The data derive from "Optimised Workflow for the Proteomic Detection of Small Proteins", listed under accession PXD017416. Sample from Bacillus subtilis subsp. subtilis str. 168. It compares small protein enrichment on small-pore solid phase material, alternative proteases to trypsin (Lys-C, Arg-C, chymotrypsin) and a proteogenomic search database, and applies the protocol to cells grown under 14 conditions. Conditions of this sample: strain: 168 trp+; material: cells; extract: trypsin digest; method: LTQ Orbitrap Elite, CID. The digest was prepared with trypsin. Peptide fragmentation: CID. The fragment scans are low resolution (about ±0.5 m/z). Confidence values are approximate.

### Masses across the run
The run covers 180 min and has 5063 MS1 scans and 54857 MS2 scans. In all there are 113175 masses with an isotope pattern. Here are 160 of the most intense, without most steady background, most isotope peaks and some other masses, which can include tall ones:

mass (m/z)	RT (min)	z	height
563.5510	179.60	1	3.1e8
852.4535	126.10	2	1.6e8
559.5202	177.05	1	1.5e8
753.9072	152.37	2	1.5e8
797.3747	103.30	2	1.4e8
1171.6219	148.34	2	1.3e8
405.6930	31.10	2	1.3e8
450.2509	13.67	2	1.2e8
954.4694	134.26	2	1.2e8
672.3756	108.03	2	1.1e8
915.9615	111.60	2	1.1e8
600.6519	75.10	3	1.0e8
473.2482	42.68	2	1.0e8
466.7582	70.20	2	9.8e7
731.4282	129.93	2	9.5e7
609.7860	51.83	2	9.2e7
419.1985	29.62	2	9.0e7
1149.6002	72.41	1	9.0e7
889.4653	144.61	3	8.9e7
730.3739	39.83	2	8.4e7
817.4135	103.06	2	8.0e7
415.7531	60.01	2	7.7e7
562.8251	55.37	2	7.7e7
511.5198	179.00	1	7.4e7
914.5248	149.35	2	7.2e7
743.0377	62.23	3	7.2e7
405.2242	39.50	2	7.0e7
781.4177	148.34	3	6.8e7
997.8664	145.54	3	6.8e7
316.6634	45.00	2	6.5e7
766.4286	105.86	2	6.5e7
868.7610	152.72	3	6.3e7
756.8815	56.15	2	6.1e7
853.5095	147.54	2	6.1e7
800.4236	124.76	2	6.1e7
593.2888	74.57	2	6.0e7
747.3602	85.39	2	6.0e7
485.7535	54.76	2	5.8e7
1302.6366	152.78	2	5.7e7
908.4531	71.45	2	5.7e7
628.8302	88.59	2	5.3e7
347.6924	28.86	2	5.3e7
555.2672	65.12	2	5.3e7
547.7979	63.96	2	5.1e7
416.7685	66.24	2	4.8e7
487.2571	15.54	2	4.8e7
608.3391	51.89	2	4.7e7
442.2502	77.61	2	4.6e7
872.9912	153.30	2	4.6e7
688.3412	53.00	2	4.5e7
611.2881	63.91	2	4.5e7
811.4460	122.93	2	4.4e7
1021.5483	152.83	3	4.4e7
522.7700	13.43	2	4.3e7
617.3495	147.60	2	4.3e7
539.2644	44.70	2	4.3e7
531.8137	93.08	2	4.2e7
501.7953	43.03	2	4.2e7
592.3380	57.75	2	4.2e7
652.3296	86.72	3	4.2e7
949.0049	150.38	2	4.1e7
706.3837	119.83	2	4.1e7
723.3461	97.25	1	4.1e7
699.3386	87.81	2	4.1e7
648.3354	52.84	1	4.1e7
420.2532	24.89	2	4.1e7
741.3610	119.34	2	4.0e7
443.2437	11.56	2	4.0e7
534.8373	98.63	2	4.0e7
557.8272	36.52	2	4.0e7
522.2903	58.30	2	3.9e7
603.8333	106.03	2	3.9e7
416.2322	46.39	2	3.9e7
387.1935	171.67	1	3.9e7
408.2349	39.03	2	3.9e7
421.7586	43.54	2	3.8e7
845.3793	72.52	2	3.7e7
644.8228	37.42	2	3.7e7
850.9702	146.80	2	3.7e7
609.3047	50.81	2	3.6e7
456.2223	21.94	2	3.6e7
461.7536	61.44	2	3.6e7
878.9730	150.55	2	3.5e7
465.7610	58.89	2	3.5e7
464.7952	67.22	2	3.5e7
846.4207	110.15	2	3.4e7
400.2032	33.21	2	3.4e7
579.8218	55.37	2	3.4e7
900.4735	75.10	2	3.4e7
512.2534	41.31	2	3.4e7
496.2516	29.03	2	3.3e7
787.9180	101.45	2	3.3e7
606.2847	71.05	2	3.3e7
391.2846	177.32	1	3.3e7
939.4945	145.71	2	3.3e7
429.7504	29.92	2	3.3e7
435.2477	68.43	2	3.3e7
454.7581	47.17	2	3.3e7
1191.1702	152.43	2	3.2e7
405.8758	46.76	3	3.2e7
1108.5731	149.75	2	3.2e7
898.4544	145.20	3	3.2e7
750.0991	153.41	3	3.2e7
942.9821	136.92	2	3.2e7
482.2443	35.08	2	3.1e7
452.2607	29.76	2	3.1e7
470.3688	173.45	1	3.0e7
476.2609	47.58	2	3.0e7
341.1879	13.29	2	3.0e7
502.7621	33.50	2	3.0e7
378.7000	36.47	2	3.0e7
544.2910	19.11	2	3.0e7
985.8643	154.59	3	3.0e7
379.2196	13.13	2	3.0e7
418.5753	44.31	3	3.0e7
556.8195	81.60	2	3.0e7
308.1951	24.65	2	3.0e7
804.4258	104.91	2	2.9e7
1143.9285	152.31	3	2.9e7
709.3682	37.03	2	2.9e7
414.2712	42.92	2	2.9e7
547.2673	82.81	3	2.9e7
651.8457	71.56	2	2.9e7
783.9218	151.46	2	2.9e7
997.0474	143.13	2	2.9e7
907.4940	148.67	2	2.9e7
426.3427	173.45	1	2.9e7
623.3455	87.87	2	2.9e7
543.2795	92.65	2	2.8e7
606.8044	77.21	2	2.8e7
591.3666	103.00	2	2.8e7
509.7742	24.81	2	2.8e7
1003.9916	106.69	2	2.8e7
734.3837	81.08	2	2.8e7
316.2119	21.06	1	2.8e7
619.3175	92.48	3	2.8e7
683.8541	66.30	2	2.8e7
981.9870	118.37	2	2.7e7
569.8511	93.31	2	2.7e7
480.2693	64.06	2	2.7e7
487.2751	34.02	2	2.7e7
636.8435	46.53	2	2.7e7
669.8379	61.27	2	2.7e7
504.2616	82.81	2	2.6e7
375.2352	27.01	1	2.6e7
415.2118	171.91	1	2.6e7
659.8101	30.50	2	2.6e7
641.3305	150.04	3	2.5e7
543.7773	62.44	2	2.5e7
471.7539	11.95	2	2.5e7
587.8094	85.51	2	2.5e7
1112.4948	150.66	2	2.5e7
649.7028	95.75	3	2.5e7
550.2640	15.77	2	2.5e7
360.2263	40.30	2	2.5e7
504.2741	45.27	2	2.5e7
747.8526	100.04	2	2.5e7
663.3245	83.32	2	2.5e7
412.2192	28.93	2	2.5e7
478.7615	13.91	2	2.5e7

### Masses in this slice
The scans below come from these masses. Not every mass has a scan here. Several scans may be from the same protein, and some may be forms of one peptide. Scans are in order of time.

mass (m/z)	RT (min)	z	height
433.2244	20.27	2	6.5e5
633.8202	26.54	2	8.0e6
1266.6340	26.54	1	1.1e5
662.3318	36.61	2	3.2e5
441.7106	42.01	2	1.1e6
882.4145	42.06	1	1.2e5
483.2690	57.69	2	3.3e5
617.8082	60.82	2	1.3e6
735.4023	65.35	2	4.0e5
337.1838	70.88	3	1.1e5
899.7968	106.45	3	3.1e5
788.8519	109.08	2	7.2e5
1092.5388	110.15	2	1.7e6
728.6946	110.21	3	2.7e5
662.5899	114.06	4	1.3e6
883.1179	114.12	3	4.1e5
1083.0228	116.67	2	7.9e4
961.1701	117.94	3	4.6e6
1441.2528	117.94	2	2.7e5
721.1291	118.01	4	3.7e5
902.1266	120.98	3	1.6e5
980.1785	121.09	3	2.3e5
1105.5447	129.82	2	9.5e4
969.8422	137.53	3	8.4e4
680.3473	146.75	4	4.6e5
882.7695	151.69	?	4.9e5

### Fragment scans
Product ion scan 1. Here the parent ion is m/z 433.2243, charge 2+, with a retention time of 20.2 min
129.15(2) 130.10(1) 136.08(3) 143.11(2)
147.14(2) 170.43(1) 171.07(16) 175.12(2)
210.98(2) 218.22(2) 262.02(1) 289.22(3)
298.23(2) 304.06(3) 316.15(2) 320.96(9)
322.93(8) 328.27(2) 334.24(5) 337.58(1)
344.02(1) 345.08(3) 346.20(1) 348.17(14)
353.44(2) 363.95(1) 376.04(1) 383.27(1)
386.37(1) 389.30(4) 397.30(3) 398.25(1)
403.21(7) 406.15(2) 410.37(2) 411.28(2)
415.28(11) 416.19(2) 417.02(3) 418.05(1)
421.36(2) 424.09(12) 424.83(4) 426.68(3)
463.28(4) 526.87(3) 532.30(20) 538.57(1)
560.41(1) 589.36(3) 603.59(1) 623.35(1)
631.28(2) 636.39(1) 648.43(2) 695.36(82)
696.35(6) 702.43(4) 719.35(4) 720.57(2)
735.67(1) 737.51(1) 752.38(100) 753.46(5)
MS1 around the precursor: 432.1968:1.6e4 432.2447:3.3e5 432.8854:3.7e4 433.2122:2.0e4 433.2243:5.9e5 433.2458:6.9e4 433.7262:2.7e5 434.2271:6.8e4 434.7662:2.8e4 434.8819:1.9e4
Best hit: IGYENAAK (99%)
Ions assigned: 136.08 = immonium Y; 143.11 = a2; 147.14 = y1; 171.07 = b2; 218.22 = y2; 289.22 = y3; 334.24 = b3; 348.17 = y6^2; 403.21 = y4; 424.09 = p-H2O^2; 463.28 = b4; 532.30 = y5; 648.43 = b6; 695.36 = y6; 696.35 = y6 isotope; 702.43 = b7-NH3; 719.35 = b7; 752.38 = y7; 753.46 = y7 isotope

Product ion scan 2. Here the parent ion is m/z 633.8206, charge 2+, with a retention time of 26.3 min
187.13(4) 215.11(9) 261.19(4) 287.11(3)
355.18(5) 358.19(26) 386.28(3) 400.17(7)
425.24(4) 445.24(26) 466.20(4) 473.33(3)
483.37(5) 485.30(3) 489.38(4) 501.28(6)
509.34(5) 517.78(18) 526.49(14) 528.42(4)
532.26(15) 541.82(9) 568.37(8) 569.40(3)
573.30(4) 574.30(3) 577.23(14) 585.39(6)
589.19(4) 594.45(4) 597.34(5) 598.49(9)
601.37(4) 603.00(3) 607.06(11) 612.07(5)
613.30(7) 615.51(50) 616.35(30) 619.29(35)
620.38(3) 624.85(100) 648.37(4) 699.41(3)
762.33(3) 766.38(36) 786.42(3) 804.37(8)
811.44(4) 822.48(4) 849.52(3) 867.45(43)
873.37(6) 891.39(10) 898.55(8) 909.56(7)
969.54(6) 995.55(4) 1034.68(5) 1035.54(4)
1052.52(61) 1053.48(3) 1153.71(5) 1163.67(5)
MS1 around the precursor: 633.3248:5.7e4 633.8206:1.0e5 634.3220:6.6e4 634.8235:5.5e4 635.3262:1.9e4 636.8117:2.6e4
Best hit: LTGQTFSSSPNK (99%)
Ions assigned: 187.13 = a2; 215.11 = b2; 261.19 = y2; 358.19 = y3; 400.17 = b4; 445.24 = y4; 473.33 = a5; 483.37 = b5-H2O; 501.28 = b5; 517.78 = y10-H2O^2; 532.26 = y5; 568.37 = y11-H2O^2; 577.23 = y11^2; 601.37 = y6-H2O; 619.29 = y6; 624.85 = p-H2O^2; 648.37 = b6; 766.38 = y7; 804.37 = b8-H2O; 822.48 = b8; 867.45 = y8; 891.39 = b9-H2O; 909.56 = b9; 995.55 = y9; 1052.52 = y10; 1053.48 = y10 isotope

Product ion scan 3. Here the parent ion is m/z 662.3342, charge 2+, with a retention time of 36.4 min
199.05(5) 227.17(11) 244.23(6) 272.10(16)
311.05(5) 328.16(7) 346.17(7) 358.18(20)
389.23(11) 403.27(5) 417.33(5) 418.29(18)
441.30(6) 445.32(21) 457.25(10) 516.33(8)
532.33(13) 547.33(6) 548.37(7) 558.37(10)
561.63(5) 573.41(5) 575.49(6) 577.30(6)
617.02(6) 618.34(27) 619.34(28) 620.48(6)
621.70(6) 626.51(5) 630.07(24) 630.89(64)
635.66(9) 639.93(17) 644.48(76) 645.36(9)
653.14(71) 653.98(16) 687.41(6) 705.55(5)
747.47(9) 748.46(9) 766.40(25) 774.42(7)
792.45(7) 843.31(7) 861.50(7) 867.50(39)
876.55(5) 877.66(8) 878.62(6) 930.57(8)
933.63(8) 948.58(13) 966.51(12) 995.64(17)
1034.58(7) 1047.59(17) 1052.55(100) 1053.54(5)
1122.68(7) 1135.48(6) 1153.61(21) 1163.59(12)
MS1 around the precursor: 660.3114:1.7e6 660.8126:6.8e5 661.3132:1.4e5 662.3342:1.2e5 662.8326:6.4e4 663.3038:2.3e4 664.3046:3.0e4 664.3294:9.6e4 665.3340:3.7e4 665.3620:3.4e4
Against scan 2, this peptide measures about 57.03 Da heavier. The peaks in common include that scan's y4, y5, y6, y7, y8, y9, y10 and y11^2. Moved by the same mass: that scan's b2 to 272.10, b4 to 457.25, b5 to 558.37, b6 to 705.55, b9 to 966.51.
Best hit: [Carbamidomethyl]-LTGQTFSSSPNK (80%); or something unlisted (20%)
Ions assigned: 272.10 = b2; 358.18 = y3; 445.32 = y4; 457.25 = b4; 532.33 = y5; 558.37 = b5; 577.30 = y11^2; 619.34 = y6; 620.48 = y6 isotope; 653.14 = p-H2O^2; 687.41 = b6-H2O; 705.55 = b6; 748.46 = y7-H2O; 766.40 = y7; 774.42 = b7-H2O; 792.45 = b7; 861.50 = b8-H2O; 867.50 = y8; 948.58 = b9-H2O; 966.51 = b9; 995.64 = y9; 1034.58 = y10-H2O; 1052.55 = y10; 1053.54 = y10 isotope; 1153.61 = y11

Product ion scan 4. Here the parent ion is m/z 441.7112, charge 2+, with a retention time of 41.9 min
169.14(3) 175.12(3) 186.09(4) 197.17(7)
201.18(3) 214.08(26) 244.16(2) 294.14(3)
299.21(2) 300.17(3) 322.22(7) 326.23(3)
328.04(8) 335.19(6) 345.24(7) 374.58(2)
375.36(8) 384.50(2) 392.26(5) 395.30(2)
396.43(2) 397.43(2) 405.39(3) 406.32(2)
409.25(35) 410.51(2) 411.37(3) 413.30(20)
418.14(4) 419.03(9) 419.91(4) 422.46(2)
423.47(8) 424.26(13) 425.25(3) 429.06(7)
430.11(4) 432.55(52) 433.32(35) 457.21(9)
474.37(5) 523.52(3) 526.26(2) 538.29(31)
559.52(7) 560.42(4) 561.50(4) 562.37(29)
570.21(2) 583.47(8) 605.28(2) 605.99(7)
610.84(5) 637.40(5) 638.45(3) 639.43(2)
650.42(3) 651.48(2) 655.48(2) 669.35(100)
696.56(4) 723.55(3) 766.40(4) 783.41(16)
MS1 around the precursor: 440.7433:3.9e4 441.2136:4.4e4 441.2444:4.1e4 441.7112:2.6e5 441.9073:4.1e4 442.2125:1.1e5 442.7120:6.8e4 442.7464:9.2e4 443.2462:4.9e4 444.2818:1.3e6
Best hit: VNMESFR (99%)
Ions assigned: 175.12 = y1; 186.09 = a2; 197.17 = b2-NH3; 214.08 = b2; 322.22 = y2; 328.04 = b3-NH3; 345.24 = b3; 409.25 = y3; 432.55 = p-H2O^2; 457.21 = b4-NH3; 474.37 = b4; 538.29 = y4; 669.35 = y5; 766.40 = y6-NH3; 783.41 = y6

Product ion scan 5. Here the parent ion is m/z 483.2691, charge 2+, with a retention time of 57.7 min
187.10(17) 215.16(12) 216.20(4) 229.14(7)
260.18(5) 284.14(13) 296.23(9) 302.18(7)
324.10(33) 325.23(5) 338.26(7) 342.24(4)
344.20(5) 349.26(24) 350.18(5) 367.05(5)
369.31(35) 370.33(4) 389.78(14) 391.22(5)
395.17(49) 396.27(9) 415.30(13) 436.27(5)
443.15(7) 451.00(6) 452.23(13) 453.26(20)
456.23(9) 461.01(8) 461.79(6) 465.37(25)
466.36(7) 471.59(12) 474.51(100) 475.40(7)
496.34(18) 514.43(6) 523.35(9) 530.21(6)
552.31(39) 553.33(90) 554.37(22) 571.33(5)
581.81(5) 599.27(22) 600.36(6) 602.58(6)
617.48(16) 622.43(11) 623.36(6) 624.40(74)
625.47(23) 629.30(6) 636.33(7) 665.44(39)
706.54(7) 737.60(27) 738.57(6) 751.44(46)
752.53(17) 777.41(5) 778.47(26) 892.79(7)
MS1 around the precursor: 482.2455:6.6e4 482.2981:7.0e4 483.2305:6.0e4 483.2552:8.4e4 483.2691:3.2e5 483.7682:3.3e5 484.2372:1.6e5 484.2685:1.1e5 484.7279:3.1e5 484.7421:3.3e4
Best hit: EVIAGFTTK (99%)
Ions assigned: 229.14 = b2; 342.24 = b3; 349.26 = y3; 350.18 = y3 isotope; 369.31 = y7^2; 452.23 = b5-H2O; 474.51 = p-H2O^2; 496.34 = y4; 553.33 = y5; 554.37 = y5 isotope; 617.48 = b6; 624.40 = y6; 625.47 = y6 isotope; 737.60 = y7; 738.57 = y7 isotope

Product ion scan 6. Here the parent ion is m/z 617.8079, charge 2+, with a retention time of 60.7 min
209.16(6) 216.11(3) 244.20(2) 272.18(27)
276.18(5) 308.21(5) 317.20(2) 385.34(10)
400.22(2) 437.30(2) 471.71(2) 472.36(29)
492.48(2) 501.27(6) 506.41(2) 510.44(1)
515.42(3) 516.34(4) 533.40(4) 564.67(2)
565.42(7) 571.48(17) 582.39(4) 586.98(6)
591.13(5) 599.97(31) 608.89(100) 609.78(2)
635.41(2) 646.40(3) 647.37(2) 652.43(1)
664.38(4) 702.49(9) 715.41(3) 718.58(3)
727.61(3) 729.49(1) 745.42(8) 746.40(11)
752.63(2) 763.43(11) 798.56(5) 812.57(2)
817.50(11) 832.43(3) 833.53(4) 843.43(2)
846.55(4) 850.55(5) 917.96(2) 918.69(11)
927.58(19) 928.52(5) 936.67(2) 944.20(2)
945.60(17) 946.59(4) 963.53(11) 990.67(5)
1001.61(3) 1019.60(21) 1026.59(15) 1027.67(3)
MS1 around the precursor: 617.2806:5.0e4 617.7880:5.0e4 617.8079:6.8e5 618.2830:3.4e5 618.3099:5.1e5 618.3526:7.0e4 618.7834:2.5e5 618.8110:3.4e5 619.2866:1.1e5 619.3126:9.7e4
Best hit: TNTTDMVSIPR (99%)
Ions assigned: 216.11 = b2; 272.18 = y2; 317.20 = b3; 385.34 = y3; 400.22 = b4-H2O; 472.36 = y4; 515.42 = b5-H2O; 516.34 = b5-NH3; 533.40 = b5; 571.48 = y5; 608.89 = p-H2O^2; 646.40 = b6-H2O; 664.38 = b6; 702.49 = y6; 745.42 = b7-H2O; 746.40 = b7-NH3; 763.43 = b7; 817.50 = y7; 832.43 = b8-H2O; 833.53 = b8-NH3; 850.55 = b8; 918.69 = y8; 945.60 = b9-H2O; 963.53 = b9; 1001.61 = y9-H2O; 1019.60 = y9

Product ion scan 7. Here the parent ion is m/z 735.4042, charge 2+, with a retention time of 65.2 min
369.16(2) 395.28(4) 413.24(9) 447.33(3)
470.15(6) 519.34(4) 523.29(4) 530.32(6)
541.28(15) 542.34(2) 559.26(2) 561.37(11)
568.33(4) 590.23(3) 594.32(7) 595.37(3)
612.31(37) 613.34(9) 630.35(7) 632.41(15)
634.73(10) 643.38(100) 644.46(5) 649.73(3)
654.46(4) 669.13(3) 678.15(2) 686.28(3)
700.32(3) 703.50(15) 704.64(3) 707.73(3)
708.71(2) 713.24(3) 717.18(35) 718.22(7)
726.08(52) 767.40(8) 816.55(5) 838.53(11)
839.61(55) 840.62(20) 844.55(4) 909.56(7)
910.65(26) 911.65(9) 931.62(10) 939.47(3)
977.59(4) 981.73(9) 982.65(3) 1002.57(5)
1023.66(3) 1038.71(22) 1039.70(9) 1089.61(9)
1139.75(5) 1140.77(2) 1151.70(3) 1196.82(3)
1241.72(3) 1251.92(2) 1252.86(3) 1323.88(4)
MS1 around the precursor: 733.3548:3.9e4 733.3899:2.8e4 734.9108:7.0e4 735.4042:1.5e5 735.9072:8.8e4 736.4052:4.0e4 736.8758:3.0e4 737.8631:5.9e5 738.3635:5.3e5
Best hit: ALPVSADLAANQTAK (99%)
Ions assigned: 447.33 = y4; 561.37 = y5; 632.41 = y6; 643.38 = y13^2; 654.46 = b7; 703.50 = y7; 704.64 = y7 isotope; 726.08 = p-H2O^2; 767.40 = b8; 816.55 = y8; 838.53 = b9; 909.56 = b10; 931.62 = y9; 1002.57 = y10; 1023.66 = b11; 1089.61 = y11; 1151.70 = b12; 1252.86 = b13; 1323.88 = b14

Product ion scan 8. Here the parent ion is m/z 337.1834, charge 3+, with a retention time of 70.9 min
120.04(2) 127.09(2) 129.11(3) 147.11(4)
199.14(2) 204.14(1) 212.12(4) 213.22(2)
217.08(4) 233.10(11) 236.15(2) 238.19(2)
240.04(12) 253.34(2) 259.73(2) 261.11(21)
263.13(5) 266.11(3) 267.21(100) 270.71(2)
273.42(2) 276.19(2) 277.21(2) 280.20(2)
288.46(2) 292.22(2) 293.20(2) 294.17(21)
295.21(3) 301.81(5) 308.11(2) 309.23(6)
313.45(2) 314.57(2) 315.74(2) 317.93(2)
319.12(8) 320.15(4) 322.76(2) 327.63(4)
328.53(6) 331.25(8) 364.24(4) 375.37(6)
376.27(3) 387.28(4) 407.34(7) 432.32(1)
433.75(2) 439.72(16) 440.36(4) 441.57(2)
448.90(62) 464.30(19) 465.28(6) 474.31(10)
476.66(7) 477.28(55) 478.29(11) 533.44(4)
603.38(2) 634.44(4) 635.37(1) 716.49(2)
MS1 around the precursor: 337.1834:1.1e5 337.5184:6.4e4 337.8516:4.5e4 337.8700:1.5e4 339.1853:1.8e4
Best hit: MEKVDIFK (95%)
Ions assigned: 120.04 = immonium F; 129.11 = y1-H2O; 147.11 = y1; 233.10 = a2; 261.11 = b2; 294.17 = y2; 331.25 = p-H2O^3; 375.37 = y6^2; 407.34 = y3; 439.72 = y7^2

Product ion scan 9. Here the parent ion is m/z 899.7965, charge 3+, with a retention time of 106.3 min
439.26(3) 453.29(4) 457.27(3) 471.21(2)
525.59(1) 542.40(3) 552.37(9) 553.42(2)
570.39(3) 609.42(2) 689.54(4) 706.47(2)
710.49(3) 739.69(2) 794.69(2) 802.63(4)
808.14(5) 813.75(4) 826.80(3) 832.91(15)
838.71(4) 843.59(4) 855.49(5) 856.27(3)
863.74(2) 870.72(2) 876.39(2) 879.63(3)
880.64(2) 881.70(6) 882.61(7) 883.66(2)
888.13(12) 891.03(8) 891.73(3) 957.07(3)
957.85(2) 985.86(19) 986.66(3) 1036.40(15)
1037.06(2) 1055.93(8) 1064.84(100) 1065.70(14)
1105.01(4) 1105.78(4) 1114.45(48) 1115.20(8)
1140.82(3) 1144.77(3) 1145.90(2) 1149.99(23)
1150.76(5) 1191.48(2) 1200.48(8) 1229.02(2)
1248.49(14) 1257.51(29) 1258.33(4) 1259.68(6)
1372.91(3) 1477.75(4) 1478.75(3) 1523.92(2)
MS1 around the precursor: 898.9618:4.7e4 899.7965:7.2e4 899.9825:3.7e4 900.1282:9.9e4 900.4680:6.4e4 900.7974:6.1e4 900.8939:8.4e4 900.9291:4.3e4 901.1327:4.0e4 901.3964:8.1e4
Best hit: AIGGTAVGTGINAHPEFGELVSEEITK (99%)
Ions assigned: 453.29 = b6-H2O; 471.21 = b6; 552.37 = b7-H2O; 553.42 = b7-H2O isotope; 570.39 = b7; 706.47 = y6; 808.14 = y14^2; 832.91 = y25-NH3^3 or y25-H2O^3; 843.59 = y15^2; 957.07 = y17^2; 985.86 = y18^2; 1036.40 = y19^2; 1055.93 = y20-H2O^2 or y20-NH3^2; 1064.84 = y20^2; 1114.45 = y21^2; 1149.99 = y22^2; 1200.48 = y23^2; 1248.49 = y25-H2O^2 or y25-NH3^2; 1257.51 = y25^2; 1477.75 = y13; 1478.75 = y13 isotope

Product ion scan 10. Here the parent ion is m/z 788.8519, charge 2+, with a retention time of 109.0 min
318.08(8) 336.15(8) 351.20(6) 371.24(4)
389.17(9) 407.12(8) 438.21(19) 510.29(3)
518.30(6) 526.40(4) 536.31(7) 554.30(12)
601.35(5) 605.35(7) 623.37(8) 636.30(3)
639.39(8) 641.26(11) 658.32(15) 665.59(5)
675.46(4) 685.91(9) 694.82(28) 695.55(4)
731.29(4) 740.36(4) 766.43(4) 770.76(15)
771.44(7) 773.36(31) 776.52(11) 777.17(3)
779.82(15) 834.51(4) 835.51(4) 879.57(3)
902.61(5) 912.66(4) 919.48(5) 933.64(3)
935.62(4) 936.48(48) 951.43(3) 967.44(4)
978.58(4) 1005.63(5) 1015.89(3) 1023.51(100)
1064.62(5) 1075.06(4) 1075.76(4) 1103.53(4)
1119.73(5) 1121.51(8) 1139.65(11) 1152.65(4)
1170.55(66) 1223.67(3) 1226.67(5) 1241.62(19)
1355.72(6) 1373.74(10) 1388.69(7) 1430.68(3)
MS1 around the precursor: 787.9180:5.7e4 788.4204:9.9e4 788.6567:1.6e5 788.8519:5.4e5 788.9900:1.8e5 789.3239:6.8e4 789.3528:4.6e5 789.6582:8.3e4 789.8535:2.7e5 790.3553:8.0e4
Best hit: STFAFSYDGYSFGK (99%)
Ions assigned: 336.15 = b3; 351.20 = y3; 389.17 = b4-H2O; 407.12 = b4; 438.21 = y4; 526.40 = a5; 536.31 = b5-H2O; 554.30 = b5; 601.35 = y5; 623.37 = b6-H2O; 641.26 = b6; 658.32 = y6; 685.91 = y12-H2O^2; 694.82 = y12^2; 773.36 = y7; 779.82 = p-H2O^2; 936.48 = y8; 1023.51 = y9; 1121.51 = b10-H2O; 1139.65 = b10; 1170.55 = y10; 1223.67 = y11-H2O; 1226.67 = b11; 1241.62 = y11; 1355.72 = b12-H2O; 1373.74 = b12; 1388.69 = y12; 1430.68 = b13

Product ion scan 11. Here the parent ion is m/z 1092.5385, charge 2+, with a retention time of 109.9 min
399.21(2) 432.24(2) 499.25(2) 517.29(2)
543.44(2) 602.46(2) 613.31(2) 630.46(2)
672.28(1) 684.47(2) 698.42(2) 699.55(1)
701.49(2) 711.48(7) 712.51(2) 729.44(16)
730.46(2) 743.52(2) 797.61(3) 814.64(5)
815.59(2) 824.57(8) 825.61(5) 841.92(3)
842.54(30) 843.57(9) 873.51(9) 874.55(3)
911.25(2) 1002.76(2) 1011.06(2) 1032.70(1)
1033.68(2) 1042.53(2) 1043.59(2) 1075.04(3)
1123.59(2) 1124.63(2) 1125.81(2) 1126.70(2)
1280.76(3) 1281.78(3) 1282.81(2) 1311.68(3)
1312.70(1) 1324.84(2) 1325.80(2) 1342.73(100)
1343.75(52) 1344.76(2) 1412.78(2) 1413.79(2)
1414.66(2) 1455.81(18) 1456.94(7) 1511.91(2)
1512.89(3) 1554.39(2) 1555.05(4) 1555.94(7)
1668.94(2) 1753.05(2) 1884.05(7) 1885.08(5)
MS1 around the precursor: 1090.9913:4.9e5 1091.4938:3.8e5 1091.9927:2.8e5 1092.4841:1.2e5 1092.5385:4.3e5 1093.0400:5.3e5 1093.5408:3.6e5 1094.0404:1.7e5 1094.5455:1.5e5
Best hit: C[Carbamidomethyl]GIGEIVIPENEPGSSIMPGK (90%)
Ions assigned: 499.25 = b5-H2O; 517.29 = b5; 630.46 = b6; 711.48 = b7-H2O; 712.51 = b7-H2O isotope; 729.44 = b7; 730.46 = b7 isotope; 814.64 = a8; 824.57 = b8-H2O; 825.61 = b8-H2O isotope; 842.54 = b8; 843.57 = b8 isotope; 873.51 = y9; 874.55 = y9 isotope; 1311.68 = b12; 1312.70 = b12 isotope; 1324.84 = y13-H2O; 1325.80 = y13-H2O isotope; 1342.73 = y13; 1343.75 = y13 isotope; 1455.81 = y14; 1456.94 = y14 isotope; 1884.05 = b18; 1885.08 = b18 isotope

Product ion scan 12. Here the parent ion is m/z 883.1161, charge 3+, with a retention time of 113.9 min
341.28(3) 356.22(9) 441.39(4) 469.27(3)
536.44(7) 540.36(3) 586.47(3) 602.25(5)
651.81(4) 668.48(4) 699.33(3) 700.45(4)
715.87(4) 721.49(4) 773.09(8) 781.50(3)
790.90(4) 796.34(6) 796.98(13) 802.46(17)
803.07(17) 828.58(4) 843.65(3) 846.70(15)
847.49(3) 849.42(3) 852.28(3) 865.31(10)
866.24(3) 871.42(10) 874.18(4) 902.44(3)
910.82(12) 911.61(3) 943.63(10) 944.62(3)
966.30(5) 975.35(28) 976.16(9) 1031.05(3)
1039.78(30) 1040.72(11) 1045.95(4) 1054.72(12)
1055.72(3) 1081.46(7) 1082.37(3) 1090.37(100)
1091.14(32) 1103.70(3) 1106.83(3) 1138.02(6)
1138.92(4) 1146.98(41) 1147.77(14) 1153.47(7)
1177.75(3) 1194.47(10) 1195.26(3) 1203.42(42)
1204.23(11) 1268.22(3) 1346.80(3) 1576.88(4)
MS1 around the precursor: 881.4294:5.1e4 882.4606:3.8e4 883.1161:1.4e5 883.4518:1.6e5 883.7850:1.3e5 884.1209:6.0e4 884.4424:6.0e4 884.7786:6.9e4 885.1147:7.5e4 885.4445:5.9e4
Best hit: LELLTEEQFNEMVKPEDMVKPK (99%)
Ions assigned: 356.22 = b3; 469.27 = b4; 536.44 = y9^2; 700.45 = y6-NH3; 773.09 = y13^2; 802.46 = b20^3; 846.70 = y14^2 or y7; 910.82 = y15^2; 943.63 = y8; 944.62 = y8 isotope; 975.35 = y16^2; 1039.78 = y17^2; 1054.72 = y9-NH3; 1055.72 = y9-NH3 isotope; 1090.37 = y18^2; 1103.70 = b9; 1146.98 = y19^2; 1203.42 = y20^2; 1346.80 = b11; 1576.88 = b13

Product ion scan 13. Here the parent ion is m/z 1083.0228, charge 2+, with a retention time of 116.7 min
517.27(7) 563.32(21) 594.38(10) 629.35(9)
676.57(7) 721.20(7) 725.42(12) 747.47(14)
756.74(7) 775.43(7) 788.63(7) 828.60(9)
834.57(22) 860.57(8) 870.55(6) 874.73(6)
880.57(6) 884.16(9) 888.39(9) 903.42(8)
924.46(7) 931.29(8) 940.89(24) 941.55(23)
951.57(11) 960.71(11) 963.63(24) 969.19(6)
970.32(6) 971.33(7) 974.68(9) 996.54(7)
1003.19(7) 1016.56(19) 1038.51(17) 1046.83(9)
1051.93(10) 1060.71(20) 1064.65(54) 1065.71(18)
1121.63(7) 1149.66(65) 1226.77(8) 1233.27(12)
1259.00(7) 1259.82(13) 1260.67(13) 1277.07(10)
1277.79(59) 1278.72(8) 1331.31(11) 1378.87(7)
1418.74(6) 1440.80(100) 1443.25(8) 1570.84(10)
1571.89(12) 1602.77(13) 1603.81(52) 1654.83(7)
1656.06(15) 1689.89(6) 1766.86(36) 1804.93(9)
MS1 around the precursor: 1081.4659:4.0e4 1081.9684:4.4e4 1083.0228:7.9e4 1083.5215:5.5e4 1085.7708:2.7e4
Best hit: IN[Deamidated]GIYYYQADESALSDITK (90%)
Ions assigned: 563.32 = y5; 676.57 = y6; 721.20 = y13^2; 725.42 = b6; 747.47 = y7; 834.57 = y8; 860.57 = a7; 870.55 = b7-H2O; 884.16 = y15^2; 888.39 = b7; 963.63 = y9; 969.19 = y17^2; 1016.56 = b8; 1149.66 = y11; 1260.67 = y12-NH3; 1277.79 = y12; 1278.72 = y12 isotope; 1418.74 = b12; 1440.80 = y13; 1602.77 = b14; 1603.81 = y14; 1689.89 = b15; 1766.86 = y15; 1804.93 = b16

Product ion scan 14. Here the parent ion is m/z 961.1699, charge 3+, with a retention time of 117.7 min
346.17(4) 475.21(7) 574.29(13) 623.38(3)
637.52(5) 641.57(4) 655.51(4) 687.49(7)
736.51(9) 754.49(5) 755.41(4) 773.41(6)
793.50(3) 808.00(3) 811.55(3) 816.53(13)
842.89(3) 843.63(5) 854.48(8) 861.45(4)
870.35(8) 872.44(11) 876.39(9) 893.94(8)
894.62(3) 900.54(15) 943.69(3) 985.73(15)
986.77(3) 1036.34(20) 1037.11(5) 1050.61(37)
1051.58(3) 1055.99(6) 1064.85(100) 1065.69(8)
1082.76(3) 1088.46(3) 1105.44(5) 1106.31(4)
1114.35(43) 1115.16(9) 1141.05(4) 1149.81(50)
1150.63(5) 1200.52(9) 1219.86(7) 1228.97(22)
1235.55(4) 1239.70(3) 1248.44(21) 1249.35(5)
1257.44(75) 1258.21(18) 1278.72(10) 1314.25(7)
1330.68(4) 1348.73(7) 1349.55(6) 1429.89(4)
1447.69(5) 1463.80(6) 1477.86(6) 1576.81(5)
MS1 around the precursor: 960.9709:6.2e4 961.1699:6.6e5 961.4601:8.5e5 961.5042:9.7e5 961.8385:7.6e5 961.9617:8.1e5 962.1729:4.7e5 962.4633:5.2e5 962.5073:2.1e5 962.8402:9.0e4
Relative to scan 9, this peptide measures about 184.12 Da heavier. The peaks in common include that scan's y15^2, y18^2, y19^2, y20^2, y21^2, y22^2, y23^2 and y25^2. Moved by the same mass: that scan's b6 to 655.51 (b8 here), b7 to 754.49 (b9 here).
Best hit: ALAIGGTAVGTGINAHPEFGELVSEEITK (98%)
Ions assigned: 655.51 = b8; 736.51 = b9-H2O; 754.49 = b9; 793.50 = b10-H2O; 808.00 = y14^2; 811.55 = b10; 843.63 = y15^2; 876.39 = y26^3; 900.54 = y16^2 or y8-H2O; 985.73 = y18^2; 1036.34 = y19^2; 1064.85 = y20^2; 1082.76 = b13; 1114.35 = y21^2; 1149.81 = y22^2; 1200.52 = y23^2; 1228.97 = y24^2; 1248.44 = y25-H2O^2 or y25-NH3^2; 1257.44 = y25^2; 1477.86 = y13

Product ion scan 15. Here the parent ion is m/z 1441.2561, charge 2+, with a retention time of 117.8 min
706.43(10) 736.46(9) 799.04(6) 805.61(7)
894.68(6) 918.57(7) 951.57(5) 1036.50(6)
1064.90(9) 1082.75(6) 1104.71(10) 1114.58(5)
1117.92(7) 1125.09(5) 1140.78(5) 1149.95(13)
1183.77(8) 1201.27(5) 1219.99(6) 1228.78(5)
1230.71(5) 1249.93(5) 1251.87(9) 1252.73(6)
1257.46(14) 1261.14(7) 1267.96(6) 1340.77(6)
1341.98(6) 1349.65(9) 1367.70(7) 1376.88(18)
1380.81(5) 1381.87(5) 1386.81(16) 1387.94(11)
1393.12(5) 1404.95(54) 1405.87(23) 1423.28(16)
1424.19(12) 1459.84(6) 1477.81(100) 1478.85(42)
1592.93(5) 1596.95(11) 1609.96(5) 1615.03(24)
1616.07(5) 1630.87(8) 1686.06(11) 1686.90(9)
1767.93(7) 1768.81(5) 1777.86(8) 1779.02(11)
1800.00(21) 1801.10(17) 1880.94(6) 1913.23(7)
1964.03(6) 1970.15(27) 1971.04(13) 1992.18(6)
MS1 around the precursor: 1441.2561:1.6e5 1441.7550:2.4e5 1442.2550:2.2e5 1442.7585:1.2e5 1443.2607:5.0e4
Same neutral mass as scan 14, in a different charge state and at about the same time. Recurring here: that scan's b13, y13, y22^2, y24^2 and y25^2.
Best hit: ALAIGGTAVGTGINAHPEFGELVSEEITK (99%)
Ions assigned: 706.43 = y6; 736.46 = b9-H2O; 805.61 = y7; 894.68 = b11-H2O; 918.57 = y8; 951.57 = b12-H2O; 1064.90 = y20^2 or b13-H2O; 1082.75 = b13; 1104.71 = y10; 1149.95 = y22^2; 1228.78 = y24^2; 1249.93 = b15-H2O; 1251.87 = y11; 1252.73 = y11 isotope; 1257.46 = y25^2; 1267.96 = b15; 1349.65 = y27^2; 1376.88 = a16; 1380.81 = y12; 1381.87 = y12 isotope; 1386.81 = b16-H2O; 1404.95 = b16; 1405.87 = b16 isotope; 1459.84 = y13-H2O; 1477.81 = y13; 1478.85 = y13 isotope; 1596.95 = y14-H2O; 1615.03 = y14; 1616.07 = y14 isotope; 1630.87 = b18; 1686.06 = y15; 1686.90 = y15 isotope; 1777.86 = b19; 1779.02 = b19 isotope; 1800.00 = y16; 1801.10 = y16 isotope; 1913.23 = y17; 1964.03 = b21; 1970.15 = y18; 1971.04 = y18 isotope

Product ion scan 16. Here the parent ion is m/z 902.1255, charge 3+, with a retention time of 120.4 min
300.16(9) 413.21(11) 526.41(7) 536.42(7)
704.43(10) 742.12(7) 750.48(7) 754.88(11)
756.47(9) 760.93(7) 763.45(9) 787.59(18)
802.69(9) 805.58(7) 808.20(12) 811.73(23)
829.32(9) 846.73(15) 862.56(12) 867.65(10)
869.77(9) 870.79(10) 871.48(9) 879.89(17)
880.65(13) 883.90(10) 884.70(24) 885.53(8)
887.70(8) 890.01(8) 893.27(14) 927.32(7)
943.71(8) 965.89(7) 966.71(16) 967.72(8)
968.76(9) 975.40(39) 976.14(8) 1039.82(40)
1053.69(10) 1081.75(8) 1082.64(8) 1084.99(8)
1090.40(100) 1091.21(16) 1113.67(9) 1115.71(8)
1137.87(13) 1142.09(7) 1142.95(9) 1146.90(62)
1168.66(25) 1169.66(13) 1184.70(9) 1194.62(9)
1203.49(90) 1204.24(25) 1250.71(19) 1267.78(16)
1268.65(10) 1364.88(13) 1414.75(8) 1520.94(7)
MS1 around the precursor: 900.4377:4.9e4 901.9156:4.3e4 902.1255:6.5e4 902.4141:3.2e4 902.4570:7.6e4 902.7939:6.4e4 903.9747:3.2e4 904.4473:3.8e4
Best hit: [Carbamidomethyl]-LELLTEEQFNEMVKPEDMVKPK (35%); or something unlisted (65%)
Ions assigned: 300.16 = b2; 413.21 = b3; 526.41 = b4; 536.42 = y9^2; 756.47 = b6; 802.69 = y20^3; 829.32 = y7-NH3; 846.73 = y14^2 or y7; 943.71 = y8; 965.89 = y16-H2O^2; 975.40 = y16^2; 1039.82 = y17^2; 1090.40 = y18^2; 1146.90 = y19^2; 1203.49 = y20^2; 1267.78 = y21^2

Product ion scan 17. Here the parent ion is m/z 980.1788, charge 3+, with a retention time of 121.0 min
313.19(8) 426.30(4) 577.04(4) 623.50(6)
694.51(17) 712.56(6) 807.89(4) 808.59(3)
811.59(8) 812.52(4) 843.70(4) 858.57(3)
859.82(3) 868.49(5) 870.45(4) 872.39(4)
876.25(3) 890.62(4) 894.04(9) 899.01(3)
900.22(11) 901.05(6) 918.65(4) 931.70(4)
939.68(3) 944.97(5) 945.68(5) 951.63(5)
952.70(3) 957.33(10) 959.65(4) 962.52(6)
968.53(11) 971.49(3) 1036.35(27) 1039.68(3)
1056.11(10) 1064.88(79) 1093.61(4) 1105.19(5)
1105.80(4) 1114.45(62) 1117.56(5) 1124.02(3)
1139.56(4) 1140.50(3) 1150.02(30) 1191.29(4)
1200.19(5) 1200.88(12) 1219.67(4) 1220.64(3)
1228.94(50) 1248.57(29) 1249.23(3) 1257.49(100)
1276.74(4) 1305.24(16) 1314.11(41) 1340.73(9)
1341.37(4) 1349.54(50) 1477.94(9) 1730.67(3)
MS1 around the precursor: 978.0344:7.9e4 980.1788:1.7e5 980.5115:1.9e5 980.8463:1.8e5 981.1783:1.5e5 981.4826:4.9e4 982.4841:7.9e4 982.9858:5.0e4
Against scan 15, this peptide measures about 57.02 Da heavier. Recurring here: that scan's y8, y13, y22^2, y24^2, y25^2 and y27^2. Moved by the same mass: that scan's b13 to 1139.56.
Best hit: [Carbamidomethyl]-ALAIGGTAVGTGINAHPEFGELVSEEITK (75%); or something unlisted (25%)
Ions assigned: 313.19 = b3; 426.30 = b4; 623.50 = b7-H2O; 694.51 = b8-H2O; 712.56 = b8; 807.89 = y14^2; 811.59 = b9; 812.52 = b9 isotope; 843.70 = y15^2; 868.49 = b10; 894.04 = y27-H2O^3; 900.22 = y27^3; 918.65 = y8; 951.63 = b11-H2O; 952.70 = b11-H2O isotope; 957.33 = y17^2; 1036.35 = y19^2; 1064.88 = y20^2; 1105.19 = y21-H2O^2; 1114.45 = y21^2; 1139.56 = b13; 1140.50 = b13 isotope; 1150.02 = y22^2; 1191.29 = y23-H2O^2; 1200.19 = y23^2; 1228.94 = y24^2; 1248.57 = y25-H2O^2 or y25-NH3^2; 1257.49 = y25^2; 1314.11 = y26^2; 1349.54 = y27^2; 1477.94 = y13

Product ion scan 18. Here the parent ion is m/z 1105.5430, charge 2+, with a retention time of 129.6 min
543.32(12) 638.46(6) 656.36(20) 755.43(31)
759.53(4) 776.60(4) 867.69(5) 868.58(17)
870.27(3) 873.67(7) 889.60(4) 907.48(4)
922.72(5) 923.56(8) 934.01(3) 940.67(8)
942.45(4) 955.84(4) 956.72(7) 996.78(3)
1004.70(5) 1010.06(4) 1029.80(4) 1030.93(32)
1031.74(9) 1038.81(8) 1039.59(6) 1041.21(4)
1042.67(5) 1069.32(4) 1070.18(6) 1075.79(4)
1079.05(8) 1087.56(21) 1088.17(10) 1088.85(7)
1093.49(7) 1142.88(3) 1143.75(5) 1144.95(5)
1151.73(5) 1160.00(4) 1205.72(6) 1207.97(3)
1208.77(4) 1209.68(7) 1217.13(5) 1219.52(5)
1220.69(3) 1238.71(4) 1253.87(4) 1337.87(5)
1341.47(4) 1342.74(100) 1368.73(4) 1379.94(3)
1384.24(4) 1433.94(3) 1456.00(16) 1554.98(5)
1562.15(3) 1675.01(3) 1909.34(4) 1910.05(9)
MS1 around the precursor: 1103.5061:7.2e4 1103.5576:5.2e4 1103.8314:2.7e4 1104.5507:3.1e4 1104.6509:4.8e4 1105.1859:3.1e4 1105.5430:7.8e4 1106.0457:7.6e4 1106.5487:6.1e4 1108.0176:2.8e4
Best hit: unassigned

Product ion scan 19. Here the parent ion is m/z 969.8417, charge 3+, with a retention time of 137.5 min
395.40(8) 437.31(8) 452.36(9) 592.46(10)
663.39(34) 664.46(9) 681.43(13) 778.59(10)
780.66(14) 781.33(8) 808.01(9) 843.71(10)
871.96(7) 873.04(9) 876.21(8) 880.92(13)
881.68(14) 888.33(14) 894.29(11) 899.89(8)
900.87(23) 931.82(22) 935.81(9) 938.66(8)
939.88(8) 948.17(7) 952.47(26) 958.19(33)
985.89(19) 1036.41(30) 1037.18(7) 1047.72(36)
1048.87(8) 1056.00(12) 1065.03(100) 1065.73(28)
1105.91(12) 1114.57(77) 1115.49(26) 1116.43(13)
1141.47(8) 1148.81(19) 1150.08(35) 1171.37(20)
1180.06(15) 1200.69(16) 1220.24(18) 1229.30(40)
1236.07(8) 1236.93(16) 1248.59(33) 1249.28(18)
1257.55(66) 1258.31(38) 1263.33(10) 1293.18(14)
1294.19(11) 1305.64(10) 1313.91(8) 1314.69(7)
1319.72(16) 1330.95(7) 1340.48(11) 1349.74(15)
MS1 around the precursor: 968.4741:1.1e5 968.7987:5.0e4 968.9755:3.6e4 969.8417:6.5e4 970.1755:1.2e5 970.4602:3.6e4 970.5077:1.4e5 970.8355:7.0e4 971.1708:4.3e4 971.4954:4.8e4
Best hit: [Delta:H(2)C(2)]-ALAIGGTAVGTGINAHPEFGELVSEEITK (40%); or something unlisted (60%)
Ions assigned: 395.40 = b4; 452.36 = b5; 663.39 = b8-H2O; 664.46 = b8-H2O isotope; 681.43 = b8; 780.66 = b9; 808.01 = y14^2; 843.71 = y15^2; 899.89 = y27^3; 900.87 = y16^2; 938.66 = b11; 948.17 = y17-H2O^2; 985.89 = y18^2; 1036.41 = y19^2; 1047.72 = y9; 1048.87 = y9 isotope; 1150.08 = y22^2; 1257.55 = y25^2; 1313.91 = y26^2; 1330.95 = b27^2

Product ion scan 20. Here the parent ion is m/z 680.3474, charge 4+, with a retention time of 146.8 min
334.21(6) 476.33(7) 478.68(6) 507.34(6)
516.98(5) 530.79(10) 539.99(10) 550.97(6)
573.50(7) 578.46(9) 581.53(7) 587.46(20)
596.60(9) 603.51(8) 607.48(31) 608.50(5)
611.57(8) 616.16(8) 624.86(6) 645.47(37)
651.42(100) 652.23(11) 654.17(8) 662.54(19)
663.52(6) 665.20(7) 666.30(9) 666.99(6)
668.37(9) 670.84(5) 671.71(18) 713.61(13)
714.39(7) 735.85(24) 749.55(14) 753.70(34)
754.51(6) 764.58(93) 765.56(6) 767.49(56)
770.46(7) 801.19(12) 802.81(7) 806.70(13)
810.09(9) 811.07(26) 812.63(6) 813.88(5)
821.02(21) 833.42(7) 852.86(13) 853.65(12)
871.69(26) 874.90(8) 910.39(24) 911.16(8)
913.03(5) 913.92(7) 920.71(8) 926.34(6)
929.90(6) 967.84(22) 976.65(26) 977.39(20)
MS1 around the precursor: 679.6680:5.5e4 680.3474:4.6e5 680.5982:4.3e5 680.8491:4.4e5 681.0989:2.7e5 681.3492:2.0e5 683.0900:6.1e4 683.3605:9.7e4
Best hit: THLQDATPLTLGQEISGWVHMLDR (99%)
Ions assigned: 539.99 = b10^2; 596.60 = b11^2; 607.48 = y10^2; 651.42 = y17^3; 666.30 = b6; 735.85 = y12^2; 753.70 = b14^2; 764.58 = y13^2; 767.49 = b7; 770.46 = y6; 801.19 = b15-H2O^2; 810.09 = b15^2; 821.02 = y14^2; 871.69 = y15^2; 976.65 = y17^2

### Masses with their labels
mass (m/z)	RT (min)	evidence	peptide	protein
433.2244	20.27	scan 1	IGYENAAK	fumC
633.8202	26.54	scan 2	LTGQTFSSSPNK	fumC
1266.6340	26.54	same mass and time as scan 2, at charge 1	LTGQTFSSSPNK	fumC
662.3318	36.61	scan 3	[Carbamidomethyl]-LTGQTFSSSPNK (uncertain)	fumC, if the peptide is right
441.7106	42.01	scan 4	VNMESFR	tagU
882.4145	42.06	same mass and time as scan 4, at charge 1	VNMESFR	tagU
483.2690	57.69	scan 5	EVIAGFTTK	ylmD
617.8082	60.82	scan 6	TNTTDMVSIPR	tagU
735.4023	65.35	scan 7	ALPVSADLAANQTAK	ylmD
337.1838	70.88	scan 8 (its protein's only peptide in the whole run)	MEKVDIFK	spoIVA (rests on one peptide)
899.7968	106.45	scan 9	AIGGTAVGTGINAHPEFGELVSEEITK	fumC
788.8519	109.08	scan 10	STFAFSYDGYSFGK	tagU
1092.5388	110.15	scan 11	C[Carbamidomethyl]GIGEIVIPENEPGSSIMPGK	fumC
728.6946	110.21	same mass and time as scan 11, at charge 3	C[Carbamidomethyl]GIGEIVIPENEPGSSIMPGK	fumC
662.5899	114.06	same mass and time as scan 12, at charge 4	LELLTEEQFNEMVKPEDMVKPK	fumC
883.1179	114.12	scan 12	LELLTEEQFNEMVKPEDMVKPK	fumC
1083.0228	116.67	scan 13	IN[Deamidated]GIYYYQADESALSDITK	tagU
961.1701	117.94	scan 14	ALAIGGTAVGTGINAHPEFGELVSEEITK	fumC
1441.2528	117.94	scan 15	ALAIGGTAVGTGINAHPEFGELVSEEITK	fumC
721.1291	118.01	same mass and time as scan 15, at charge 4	ALAIGGTAVGTGINAHPEFGELVSEEITK	fumC
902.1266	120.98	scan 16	[Carbamidomethyl]-LELLTEEQFNEMVKPEDMVKPK (only a guess)	fumC, if the peptide is right
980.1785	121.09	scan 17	[Carbamidomethyl]-ALAIGGTAVGTGINAHPEFGELVSEEITK (uncertain)	fumC, if the peptide is right
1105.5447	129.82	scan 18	unlabelled	-
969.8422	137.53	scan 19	[Delta:H(2)C(2)]-ALAIGGTAVGTGINAHPEFGELVSEEITK (only a guess)	fumC, if the peptide is right
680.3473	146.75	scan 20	THLQDATPLTLGQEISGWVHMLDR	fumC
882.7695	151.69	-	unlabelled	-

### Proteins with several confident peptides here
- Scans 1, 2, 9, 11, 12, 14, 15 and 20: 7 peptides of Fumarate hydratase class II (fumC, P07343). These scans cover residues 185-208, 222-262, 302-322, 414-421 and 440-461 of its 462 residues. Scans 3, 16, 17 and 19 may belong here too.
- Scans 4, 6, 10 and 13: 4 peptides of Polyisoprenyl-teichoic acid--peptidoglycan teichoic acid transferase TagU (tagU, Q02115). These scans cover residues 96-106, 151-157, 170-183 and 280-298 of its 306 residues.
- Scans 5 and 7: 2 peptides of Purine nucleoside phosphorylase YlmD (ylmD, O31726). These scans cover residues 29-37 and 203-217 of its 278 residues.